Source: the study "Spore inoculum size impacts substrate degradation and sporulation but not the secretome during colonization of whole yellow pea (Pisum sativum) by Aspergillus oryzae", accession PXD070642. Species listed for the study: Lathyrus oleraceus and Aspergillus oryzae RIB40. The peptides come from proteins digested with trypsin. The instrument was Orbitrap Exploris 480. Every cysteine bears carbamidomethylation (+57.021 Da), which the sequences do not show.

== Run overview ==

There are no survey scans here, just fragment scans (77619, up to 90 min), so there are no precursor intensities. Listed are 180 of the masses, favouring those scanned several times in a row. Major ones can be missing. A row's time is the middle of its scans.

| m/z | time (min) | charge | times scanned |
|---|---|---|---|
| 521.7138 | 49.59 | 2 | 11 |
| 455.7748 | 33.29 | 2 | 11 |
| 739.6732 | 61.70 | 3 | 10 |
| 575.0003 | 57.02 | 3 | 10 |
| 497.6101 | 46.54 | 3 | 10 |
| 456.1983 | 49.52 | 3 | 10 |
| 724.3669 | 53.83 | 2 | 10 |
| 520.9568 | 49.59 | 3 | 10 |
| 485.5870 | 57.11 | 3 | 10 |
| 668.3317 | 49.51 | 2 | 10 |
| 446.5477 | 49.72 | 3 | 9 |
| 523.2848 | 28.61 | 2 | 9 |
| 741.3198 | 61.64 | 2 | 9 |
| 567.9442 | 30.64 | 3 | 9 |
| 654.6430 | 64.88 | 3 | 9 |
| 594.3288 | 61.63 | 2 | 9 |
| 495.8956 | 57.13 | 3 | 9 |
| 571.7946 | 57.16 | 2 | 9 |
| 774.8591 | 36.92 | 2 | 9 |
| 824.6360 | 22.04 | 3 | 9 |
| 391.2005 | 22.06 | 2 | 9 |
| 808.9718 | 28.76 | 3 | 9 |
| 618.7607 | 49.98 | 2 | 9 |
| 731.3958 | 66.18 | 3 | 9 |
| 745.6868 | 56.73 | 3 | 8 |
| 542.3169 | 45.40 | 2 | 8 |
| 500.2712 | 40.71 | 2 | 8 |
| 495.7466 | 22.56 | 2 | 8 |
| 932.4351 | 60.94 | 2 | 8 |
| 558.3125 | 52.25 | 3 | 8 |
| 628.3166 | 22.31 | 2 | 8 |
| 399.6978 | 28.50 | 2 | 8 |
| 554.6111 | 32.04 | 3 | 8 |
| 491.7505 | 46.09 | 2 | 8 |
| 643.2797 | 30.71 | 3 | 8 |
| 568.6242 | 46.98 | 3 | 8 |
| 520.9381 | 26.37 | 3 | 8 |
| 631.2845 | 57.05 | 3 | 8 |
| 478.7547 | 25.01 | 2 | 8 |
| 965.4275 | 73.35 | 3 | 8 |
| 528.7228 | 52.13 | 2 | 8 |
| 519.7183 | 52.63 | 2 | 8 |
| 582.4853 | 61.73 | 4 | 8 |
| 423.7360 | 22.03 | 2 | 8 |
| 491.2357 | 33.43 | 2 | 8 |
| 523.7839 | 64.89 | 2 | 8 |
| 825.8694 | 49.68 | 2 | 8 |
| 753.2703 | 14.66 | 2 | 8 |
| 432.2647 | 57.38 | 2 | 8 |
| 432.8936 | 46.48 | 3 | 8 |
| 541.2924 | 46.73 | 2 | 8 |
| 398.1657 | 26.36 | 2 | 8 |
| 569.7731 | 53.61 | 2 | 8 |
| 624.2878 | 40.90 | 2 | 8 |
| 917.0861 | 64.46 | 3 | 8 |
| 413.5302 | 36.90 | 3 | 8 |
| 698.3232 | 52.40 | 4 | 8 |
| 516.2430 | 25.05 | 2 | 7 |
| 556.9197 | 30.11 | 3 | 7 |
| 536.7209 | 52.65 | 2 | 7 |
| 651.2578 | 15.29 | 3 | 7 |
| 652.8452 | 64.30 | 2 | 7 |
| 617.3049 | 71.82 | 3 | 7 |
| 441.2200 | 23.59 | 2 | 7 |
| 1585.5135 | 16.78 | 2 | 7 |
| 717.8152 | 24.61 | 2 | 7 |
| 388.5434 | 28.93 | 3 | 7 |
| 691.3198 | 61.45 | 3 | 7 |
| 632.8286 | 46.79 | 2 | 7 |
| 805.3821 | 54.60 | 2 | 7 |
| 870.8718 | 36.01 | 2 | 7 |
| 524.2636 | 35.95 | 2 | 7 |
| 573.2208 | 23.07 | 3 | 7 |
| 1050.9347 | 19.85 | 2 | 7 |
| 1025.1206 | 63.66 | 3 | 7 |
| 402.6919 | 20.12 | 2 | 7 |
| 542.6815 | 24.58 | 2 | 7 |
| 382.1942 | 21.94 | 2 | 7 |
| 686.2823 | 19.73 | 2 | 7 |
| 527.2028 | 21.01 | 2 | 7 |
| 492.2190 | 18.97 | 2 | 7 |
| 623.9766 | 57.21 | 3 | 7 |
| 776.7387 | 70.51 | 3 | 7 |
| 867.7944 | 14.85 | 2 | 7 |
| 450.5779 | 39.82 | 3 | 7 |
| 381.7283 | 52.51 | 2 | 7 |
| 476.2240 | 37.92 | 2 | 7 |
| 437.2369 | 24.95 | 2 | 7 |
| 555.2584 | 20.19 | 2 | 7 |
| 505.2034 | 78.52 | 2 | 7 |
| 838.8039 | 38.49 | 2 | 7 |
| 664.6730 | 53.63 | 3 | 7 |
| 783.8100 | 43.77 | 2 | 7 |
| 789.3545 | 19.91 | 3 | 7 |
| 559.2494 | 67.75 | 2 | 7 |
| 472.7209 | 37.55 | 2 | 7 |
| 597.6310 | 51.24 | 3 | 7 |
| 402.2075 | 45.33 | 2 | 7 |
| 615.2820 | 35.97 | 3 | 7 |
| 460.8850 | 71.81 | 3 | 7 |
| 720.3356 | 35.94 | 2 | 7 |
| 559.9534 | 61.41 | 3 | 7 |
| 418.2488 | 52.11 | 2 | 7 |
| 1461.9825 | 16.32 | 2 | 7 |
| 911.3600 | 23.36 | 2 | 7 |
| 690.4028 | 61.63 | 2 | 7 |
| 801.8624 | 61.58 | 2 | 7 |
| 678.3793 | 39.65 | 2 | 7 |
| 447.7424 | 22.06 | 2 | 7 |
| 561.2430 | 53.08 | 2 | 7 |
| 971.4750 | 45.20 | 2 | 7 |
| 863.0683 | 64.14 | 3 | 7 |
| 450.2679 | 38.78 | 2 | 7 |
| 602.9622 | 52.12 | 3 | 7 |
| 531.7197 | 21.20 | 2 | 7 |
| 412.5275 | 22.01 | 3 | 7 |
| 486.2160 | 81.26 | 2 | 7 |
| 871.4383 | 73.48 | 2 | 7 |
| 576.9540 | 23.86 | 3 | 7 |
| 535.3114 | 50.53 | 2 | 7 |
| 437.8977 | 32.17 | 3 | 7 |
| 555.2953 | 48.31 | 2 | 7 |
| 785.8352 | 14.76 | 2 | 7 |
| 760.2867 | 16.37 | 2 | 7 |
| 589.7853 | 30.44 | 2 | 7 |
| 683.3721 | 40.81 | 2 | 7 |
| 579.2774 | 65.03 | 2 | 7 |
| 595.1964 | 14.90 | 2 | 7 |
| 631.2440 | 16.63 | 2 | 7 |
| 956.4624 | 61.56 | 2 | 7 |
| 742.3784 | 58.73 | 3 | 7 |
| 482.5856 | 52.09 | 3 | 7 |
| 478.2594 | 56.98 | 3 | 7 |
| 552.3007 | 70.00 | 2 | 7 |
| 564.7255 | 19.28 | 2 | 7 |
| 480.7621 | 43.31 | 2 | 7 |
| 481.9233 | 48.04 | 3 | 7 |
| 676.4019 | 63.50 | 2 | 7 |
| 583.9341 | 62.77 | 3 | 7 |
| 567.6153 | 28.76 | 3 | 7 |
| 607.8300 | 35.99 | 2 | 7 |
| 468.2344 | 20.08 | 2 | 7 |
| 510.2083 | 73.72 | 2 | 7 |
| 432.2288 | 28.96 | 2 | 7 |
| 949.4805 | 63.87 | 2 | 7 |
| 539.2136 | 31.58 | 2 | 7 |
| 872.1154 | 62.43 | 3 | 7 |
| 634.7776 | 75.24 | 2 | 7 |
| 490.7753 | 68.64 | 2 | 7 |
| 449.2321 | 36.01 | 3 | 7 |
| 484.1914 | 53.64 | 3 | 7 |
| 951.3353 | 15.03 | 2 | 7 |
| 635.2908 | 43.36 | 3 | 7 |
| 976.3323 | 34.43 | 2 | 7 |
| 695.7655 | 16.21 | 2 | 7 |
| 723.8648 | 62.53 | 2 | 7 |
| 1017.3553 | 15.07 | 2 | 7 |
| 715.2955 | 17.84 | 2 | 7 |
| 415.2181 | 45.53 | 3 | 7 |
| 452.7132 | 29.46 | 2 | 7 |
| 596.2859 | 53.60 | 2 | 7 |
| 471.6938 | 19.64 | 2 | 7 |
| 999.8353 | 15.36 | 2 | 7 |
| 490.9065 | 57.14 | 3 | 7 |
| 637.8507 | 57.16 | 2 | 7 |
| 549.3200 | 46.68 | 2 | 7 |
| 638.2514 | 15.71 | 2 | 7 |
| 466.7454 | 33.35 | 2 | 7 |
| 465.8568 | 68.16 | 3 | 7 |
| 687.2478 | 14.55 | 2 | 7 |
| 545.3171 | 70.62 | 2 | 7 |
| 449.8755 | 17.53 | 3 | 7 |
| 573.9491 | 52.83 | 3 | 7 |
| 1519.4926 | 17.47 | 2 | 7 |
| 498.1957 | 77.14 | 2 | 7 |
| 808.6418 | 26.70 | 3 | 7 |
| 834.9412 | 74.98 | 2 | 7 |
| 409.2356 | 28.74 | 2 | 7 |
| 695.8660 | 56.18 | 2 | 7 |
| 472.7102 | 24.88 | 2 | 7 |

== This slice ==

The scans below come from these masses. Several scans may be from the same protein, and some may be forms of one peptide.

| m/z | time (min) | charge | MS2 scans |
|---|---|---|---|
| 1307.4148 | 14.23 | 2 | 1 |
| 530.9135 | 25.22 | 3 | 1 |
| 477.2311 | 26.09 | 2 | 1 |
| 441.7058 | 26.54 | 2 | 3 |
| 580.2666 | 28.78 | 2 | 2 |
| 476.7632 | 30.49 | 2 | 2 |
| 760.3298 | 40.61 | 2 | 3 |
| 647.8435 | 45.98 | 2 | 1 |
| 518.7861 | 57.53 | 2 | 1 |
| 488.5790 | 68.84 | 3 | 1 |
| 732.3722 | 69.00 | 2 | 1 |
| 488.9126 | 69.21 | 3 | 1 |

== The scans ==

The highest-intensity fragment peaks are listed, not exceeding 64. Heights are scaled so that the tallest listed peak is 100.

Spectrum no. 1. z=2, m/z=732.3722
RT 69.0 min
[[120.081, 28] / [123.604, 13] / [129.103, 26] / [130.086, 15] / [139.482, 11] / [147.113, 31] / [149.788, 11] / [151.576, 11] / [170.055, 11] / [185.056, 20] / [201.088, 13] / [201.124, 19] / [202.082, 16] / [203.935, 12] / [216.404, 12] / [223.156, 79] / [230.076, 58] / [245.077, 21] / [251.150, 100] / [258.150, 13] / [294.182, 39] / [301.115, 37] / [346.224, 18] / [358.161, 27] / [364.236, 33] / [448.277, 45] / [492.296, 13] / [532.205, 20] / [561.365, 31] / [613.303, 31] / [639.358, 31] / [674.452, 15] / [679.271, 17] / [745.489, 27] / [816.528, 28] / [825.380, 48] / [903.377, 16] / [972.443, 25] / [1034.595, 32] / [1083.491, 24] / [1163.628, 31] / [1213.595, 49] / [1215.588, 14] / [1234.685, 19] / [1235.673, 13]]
Fragment matches:
147.113  y1 +K
294.182  y2 +F
613.303  y5 +GFD
825.380  y7 +PD
972.443  y8 +F
1213.595  y10 +IQ
251.150  b2 +HL
364.236  b3 +I
492.296  b4 +Q
639.358  b5 +F
129.103  y1-H2O
130.086  y1-NH3
1083.491  y9-NH3
346.224  b3-H2O
223.156  a2
532.205  internal PDGFD
679.271  internal PDGFDF
120.081  F immonium
ID: HLIQFPDGFDFK (99%)
From: DNA, SC113 (AO090113000195, Q2U5C8)

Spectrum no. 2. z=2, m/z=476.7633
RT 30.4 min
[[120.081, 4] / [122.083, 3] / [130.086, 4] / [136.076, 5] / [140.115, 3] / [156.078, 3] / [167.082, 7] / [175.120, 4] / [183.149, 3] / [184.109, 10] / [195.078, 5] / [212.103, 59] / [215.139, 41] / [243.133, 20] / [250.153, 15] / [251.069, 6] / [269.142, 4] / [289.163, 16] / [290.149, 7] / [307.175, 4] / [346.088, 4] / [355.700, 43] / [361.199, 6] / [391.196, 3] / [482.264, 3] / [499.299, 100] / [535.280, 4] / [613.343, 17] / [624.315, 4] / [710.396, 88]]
Fragment matches:
175.120  y1 +R
289.163  y3 +GG
499.299  y5 +PI
250.153  y5^2
613.343  y6 +N
307.175  y6^2
710.396  y7 +P
355.700  y7^2
243.133  b2 +IE
482.264  y5-NH3
215.139  a2
184.109  internal PN-CO
212.103  internal PN
ID: IEPNPIGGR (99%)
From: DNA, SC113 (AO090113000195, Q2U5C8)

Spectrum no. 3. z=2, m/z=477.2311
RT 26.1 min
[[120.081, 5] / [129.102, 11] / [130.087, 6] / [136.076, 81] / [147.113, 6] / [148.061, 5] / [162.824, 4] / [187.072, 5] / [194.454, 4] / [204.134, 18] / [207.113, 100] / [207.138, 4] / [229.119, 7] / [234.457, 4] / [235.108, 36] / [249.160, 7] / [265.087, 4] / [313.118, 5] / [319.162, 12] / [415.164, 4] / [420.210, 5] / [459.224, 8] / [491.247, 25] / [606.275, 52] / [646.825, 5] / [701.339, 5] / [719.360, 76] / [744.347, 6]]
Fragment matches:
147.113  y1 +K
204.134  y2 +G
319.162  y3 +D
420.210  y4 +T
491.247  y5 +A
606.275  y6 +D
719.360  y7 +L
235.108  b2 +AY
129.102  y1-H2O
130.087  y1-NH3
207.113  a2
187.072  internal DA
229.119  internal LD
136.076  Y immonium
ID: AYLDATDGK (99%)
From: DNA, SC113 (AO090113000195, Q2U5C8)

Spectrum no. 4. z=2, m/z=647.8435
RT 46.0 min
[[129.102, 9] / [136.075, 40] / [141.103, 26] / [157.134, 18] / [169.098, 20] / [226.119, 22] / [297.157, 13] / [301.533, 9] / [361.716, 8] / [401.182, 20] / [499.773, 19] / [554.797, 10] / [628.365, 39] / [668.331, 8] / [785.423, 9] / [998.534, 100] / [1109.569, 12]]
Fragment matches:
628.365  y6
998.534  y9 +PCI
499.773  y9^2
169.098  b2 +AP
297.157  b3 +Q
129.102  y1-H2O
1109.569  y10-NH3
554.797  y10-H2O^2
141.103  a2
226.119  internal PQ
ID: APQPCIPAELAK (85%)
From: DNA, SC012 (AO090012000164, Q2UDI1)

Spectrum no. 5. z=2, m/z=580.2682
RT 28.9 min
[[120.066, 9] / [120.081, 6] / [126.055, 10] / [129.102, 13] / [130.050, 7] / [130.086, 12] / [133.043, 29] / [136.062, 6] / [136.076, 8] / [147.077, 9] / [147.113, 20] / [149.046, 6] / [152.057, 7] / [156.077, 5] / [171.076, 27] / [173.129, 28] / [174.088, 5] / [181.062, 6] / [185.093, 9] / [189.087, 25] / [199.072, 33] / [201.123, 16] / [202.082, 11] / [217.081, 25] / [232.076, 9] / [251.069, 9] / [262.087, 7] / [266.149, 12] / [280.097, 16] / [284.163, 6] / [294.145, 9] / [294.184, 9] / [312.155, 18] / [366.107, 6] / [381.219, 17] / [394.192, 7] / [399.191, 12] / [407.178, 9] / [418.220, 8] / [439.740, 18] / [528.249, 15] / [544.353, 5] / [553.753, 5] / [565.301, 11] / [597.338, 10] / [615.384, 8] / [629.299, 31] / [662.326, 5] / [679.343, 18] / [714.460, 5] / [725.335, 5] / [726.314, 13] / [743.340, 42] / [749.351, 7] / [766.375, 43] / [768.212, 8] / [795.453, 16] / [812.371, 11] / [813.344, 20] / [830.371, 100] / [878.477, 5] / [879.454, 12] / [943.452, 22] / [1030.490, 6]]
Fragment matches:
147.113  y1 +K
294.184  y2 +F
381.219  y3 +S
528.249  y4 +M[+15.9949]
629.299  y5 +T
743.340  y6 +N
830.371  y7 +S
943.452  y8 +L
1030.490  y9 +S
217.081  b2 +ES
129.102  y1-H2O
130.086  y1-NH3
565.301  y5-CH4SO
679.343  y6-CH4SO
725.335  y6-H2O
726.314  y6-NH3
766.375  y7-CH4SO
812.371  y7-H2O
813.344  y7-NH3
407.178  y7-NH3^2
879.454  y8-CH4SO
199.072  b2-H2O
312.155  b3-H2O
399.191  b4-H2O
189.087  a2
173.129  internal SL-CO
174.088  internal SN-CO
201.123  internal SL
202.082  internal SN
120.081  F immonium
ID: ESLSNTM[+15.9949]SFK (99%)
From: DNA, SC113 (AO090113000195, Q2U5C8)

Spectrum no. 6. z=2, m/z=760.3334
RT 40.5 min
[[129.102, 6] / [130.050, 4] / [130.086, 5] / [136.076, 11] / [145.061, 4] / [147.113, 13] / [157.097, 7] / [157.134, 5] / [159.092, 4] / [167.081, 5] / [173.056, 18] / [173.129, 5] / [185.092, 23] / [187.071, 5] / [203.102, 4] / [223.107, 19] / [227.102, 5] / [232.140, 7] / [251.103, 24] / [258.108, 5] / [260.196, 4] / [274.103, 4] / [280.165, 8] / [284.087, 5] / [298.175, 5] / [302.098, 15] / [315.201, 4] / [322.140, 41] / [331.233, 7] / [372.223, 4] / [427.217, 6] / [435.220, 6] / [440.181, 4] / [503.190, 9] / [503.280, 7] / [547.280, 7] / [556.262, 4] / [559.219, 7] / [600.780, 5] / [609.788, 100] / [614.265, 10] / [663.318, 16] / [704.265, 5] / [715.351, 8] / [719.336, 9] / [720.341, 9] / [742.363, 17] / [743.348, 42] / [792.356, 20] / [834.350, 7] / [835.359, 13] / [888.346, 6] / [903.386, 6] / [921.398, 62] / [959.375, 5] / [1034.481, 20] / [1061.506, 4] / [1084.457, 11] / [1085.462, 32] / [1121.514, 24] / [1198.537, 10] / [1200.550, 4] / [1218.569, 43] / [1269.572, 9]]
Fragment matches:
147.113  y1 +K
260.196  y2 +L
331.233  y3 +A
503.280  y5 +GD
663.318  y6 +C
792.356  y7 +E
921.398  y8 +E
1034.481  y9 +I
1121.514  y10 +S
1218.569  y11 +P
609.788  y11^2
173.056  b2 +DG
302.098  b3 +E
129.102  y1-H2O
130.086  y1-NH3
903.386  y8-H2O
1200.550  y11-H2O
600.780  y11-H2O^2
284.087  b3-H2O
145.061  a2
274.103  a3
157.097  internal PS-CO
167.081  internal PS-H2O
185.092  internal PS
187.071  internal GE
227.102  internal EP
280.165  internal PSI-H2O
298.175  internal PSI
427.217  internal EPSI
556.262  internal PSIEE
ID: DGEPSIEECGDALK (99%)
From: DNA, SC012 (AO090012000164, Q2UDI1)

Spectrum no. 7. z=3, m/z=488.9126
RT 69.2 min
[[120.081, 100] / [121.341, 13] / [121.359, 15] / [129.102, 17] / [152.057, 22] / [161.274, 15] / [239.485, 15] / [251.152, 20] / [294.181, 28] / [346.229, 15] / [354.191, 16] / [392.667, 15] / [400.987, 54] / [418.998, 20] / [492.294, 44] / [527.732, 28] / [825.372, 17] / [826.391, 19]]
Fragment matches:
294.181  y2 +FK
825.372  y7
251.152  b2 +HL
492.294  b4 +IQ
129.102  y1-H2O
346.229  b3-H2O
120.081  F immonium
ID: HLIQFPDGFDFK picked at isotope +1 (80%)
From: DNA, SC113 (AO090113000195, Q2U5C8), if the peptide is right

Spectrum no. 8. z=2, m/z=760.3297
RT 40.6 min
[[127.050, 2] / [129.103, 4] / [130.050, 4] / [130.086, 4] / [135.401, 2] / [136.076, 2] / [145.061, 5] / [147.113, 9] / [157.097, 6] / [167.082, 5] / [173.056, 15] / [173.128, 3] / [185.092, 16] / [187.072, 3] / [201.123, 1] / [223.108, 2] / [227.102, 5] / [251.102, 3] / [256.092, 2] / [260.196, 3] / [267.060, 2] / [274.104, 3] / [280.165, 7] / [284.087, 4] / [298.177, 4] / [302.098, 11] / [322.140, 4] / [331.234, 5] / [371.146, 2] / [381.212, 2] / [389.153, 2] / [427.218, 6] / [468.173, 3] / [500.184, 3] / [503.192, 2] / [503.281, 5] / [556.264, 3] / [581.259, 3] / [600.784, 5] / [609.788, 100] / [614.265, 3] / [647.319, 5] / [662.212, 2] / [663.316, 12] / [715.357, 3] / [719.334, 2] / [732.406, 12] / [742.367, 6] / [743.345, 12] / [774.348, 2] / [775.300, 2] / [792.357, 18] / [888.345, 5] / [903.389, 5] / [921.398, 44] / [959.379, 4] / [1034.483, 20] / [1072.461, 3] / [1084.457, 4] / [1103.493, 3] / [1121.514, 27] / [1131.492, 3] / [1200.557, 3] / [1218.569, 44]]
Same precursor as scan 6 and at about the same time. Shared peaks include scan 6's y5, y6, y7, y8, y9, y10, y11 and y11^2.
Fragment matches:
147.113  y1 +K
260.196  y2 +L
331.234  y3 +A
503.281  y5 +GD
663.316  y6 +C
792.357  y7 +E
921.398  y8 +E
1034.483  y9 +I
1121.514  y10 +S
1218.569  y11 +P
609.788  y11^2
173.056  b2 +DG
302.098  b3 +E
129.103  y1-H2O
130.086  y1-NH3
774.348  y7-H2O
903.389  y8-H2O
1200.557  y11-H2O
600.784  y11-H2O^2
284.087  b3-H2O
468.173  b5-H2O
581.259  b6-H2O
145.061  a2
274.104  a3
157.097  internal PS-CO
167.082  internal PS-H2O
173.128  internal SI-CO
185.092  internal PS
187.072  internal GE
201.123  internal SI
227.102  internal EP
280.165  internal PSI-H2O
298.177  internal PSI
427.218  internal EPSI
556.264  internal PSIEE
ID: DGEPSIEECGDALK (99%)
From: DNA, SC012 (AO090012000164, Q2UDI1)

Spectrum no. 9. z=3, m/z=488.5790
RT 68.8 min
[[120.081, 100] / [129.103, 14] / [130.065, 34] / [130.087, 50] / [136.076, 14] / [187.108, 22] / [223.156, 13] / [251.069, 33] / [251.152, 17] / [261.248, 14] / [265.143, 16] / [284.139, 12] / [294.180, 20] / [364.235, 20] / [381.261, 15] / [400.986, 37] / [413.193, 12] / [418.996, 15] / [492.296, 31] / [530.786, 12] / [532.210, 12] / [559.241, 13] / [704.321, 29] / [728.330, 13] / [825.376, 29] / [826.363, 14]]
The same neutral mass as scan 1, at another charge and at about the same time. Shared peaks include that scan's b2, b3, b4, y2 and y7.
Fragment matches:
294.180  y2 +FK
728.330  y6
825.376  y7 +P
413.193  y7^2
251.152  b2 +HL
364.235  b3 +I
492.296  b4 +Q
129.103  y1-H2O
130.087  y1-NH3
223.156  a2
120.081  F immonium
ID: HLIQFPDGFDFK (99%)
From: DNA, SC113 (AO090113000195, Q2U5C8)

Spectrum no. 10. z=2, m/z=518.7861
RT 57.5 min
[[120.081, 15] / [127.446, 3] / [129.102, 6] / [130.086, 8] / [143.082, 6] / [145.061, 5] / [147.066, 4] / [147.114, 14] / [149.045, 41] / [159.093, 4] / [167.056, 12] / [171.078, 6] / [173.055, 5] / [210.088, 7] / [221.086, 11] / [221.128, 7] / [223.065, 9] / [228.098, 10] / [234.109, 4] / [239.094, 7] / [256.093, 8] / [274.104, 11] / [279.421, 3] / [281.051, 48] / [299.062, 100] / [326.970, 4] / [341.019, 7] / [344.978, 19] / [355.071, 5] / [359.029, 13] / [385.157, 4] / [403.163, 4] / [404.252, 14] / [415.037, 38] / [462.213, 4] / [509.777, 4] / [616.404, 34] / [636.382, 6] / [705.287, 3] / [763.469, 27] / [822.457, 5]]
Fragment matches:
147.114  y1 +K
404.252  y4 +SGL
616.404  y6 +VI
763.469  y7 +F
173.055  b2 +DG
274.104  b3 +T
129.102  y1-H2O
130.086  y1-NH3
256.093  b3-H2O
403.163  b4-H2O
145.061  a2
509.777  precursor-H2O^2
120.081  F immonium
ID: DGTFVISGLK (90%)
From: DNA, SC113 (AO090113000195, Q2U5C8)

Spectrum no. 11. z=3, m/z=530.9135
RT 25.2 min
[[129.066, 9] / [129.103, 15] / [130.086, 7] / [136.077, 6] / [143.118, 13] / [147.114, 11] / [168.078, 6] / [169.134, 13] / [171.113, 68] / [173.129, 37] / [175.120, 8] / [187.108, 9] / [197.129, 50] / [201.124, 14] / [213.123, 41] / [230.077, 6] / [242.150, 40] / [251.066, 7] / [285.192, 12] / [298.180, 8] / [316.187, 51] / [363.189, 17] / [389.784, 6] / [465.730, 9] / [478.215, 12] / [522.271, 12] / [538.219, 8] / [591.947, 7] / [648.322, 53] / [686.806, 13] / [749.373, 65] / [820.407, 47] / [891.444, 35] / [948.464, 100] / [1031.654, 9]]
Fragment matches: -
ID: no peptide assigned
Seems to contain ions of: LGAATGIDSEK, charge 2, m/z 531.28; its peaks: y1 147.114, b2 171.113, b3 242.150, y3 363.189, y4 478.215, y6 648.322, y8 820.407, y9 891.444, y10 948.464

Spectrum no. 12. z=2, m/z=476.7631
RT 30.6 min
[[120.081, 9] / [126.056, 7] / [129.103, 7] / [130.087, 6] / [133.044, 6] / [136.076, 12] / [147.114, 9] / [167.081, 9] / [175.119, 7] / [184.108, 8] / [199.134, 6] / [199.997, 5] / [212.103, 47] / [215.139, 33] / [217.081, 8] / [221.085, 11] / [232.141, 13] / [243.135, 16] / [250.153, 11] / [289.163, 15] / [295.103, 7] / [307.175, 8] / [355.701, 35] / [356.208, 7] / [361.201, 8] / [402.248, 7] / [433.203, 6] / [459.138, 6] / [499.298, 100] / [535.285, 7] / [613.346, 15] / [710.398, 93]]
The same precursor as scan 2 and at about the same time. Recurring here: that scan's y1, y3, y5, y5^2, y6, y6^2, y7 and y7^2.
Fragment matches:
175.119  y1 +R
232.141  y2 +G
289.163  y3 +G
402.248  y4 +I
499.298  y5 +P
250.153  y5^2
613.346  y6 +N
307.175  y6^2
710.398  y7 +P
355.701  y7^2
243.135  b2 +IE
215.139  a2
184.108  internal PN-CO
212.103  internal PN
ID: IEPNPIGGR (99%)
From: DNA, SC113 (AO090113000195, Q2U5C8)

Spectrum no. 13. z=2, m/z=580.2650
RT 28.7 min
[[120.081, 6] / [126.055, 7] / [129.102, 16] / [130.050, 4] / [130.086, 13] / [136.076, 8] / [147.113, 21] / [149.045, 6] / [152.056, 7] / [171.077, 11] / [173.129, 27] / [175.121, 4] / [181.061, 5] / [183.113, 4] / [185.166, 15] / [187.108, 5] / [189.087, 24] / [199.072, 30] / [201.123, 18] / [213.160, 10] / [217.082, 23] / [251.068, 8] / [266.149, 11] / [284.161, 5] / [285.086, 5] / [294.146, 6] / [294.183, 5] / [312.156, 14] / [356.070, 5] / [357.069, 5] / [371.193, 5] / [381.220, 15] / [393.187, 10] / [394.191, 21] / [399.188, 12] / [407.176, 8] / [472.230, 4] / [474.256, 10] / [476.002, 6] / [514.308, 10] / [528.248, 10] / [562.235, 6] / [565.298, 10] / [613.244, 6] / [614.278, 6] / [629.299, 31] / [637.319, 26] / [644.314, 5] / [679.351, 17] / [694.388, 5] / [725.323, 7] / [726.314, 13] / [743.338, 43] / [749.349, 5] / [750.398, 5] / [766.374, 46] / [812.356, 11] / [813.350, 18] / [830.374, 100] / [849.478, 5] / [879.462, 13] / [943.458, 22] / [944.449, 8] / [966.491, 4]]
The same precursor as scan 5 and at about the same time. Recurring here: scan 5's y1, y2, y3, y4, y5, y6, y7 and y8.
Fragment matches:
147.113  y1 +K
294.183  y2 +F
381.220  y3 +S
528.248  y4 +M[+15.9949]
629.299  y5 +T
743.338  y6 +N
830.374  y7 +S
943.458  y8 +L
472.230  y8^2
217.082  b2 +ES
129.102  y1-H2O
130.086  y1-NH3
565.298  y5-CH4SO
725.323  y6-H2O
726.314  y6-NH3
766.374  y7-CH4SO
812.356  y7-H2O
813.350  y7-NH3
407.176  y7-NH3^2
879.462  y8-CH4SO
966.491  y9-CH4SO
199.072  b2-H2O
312.156  b3-H2O
399.188  b4-H2O
614.278  b6-H2O
189.087  a2
173.129  internal SL-CO
183.113  internal SL-H2O
201.123  internal SL
120.081  F immonium
ID: ESLSNTM[+15.9949]SFK (99%)
From: DNA, SC113 (AO090113000195, Q2U5C8)

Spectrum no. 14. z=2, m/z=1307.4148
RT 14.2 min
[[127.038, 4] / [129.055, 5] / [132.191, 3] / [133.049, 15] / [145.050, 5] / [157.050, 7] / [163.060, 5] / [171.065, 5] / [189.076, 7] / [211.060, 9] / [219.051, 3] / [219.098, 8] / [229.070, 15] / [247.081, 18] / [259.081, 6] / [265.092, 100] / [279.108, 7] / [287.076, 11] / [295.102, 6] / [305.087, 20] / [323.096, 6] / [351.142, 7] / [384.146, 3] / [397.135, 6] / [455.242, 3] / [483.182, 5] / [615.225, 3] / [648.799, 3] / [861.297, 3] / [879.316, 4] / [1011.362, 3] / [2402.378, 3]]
Fragment matches: -
ID: unknown

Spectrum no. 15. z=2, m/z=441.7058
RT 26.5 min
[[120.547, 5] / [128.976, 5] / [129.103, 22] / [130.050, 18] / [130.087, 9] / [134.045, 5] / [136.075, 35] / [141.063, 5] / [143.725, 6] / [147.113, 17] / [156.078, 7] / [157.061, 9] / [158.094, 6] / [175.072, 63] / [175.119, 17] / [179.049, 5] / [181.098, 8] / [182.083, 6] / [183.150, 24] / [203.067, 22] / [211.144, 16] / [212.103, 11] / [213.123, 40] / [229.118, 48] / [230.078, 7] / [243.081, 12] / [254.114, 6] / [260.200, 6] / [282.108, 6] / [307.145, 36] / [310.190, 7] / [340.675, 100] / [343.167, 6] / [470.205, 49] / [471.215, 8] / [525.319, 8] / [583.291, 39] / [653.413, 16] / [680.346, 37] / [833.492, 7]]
Fragment matches:
147.113  y1 +K
307.145  y2 +C
470.205  y3 +Y
583.291  y4 +L
680.346  y5 +P
340.675  y5^2
203.067  b2 +DS
129.103  y1-H2O
130.087  y1-NH3
282.108  b3-H2O
175.072  a2
183.150  internal PL-CO
211.144  internal PL
136.075  Y immonium
ID: DSPLYCK (90%)
From: DNA, SC012 (AO090012000164, Q2UDI1)

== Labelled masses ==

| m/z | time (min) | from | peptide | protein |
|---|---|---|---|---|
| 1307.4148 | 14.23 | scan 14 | no label | - |
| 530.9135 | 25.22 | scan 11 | no label | - |
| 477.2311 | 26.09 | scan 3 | AYLDATDGK | DNA, SC113 (Q2U5C8) |
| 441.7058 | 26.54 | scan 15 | DSPLYCK | DNA, SC012 (Q2UDI1) |
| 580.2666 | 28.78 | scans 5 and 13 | ESLSNTM[+15.9949]SFK | DNA, SC113 (Q2U5C8) |
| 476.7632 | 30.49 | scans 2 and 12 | IEPNPIGGR | DNA, SC113 (Q2U5C8) |
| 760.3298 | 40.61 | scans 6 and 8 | DGEPSIEECGDALK | DNA, SC012 (Q2UDI1) |
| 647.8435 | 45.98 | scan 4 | APQPCIPAELAK | DNA, SC012 (Q2UDI1) |
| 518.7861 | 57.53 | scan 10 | DGTFVISGLK | DNA, SC113 (Q2U5C8) |
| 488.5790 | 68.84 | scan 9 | HLIQFPDGFDFK | DNA, SC113 (Q2U5C8) |
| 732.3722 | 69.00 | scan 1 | HLIQFPDGFDFK | DNA, SC113 (Q2U5C8) |
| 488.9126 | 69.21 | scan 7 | HLIQFPDGFDFK picked at isotope +1 (uncertain) | DNA, SC113 (Q2U5C8), if the peptide is right |

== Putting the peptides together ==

- Scans 1, 2, 3, 5, 9, 10, 12 and 13: 5 peptides of DNA, SC113 (AO090113000195, Q2U5C8). These scans cover residues 25-34, 37-46, 76-87 and 96-113 of its 662 residues. Scan 7 may belong here too.
- Scans 4, 6, 8 and 15: 3 peptides of DNA, SC012 (AO090012000164, Q2UDI1). These scans cover residues 29-40, 48-54 and 63-76 of its 132 residues.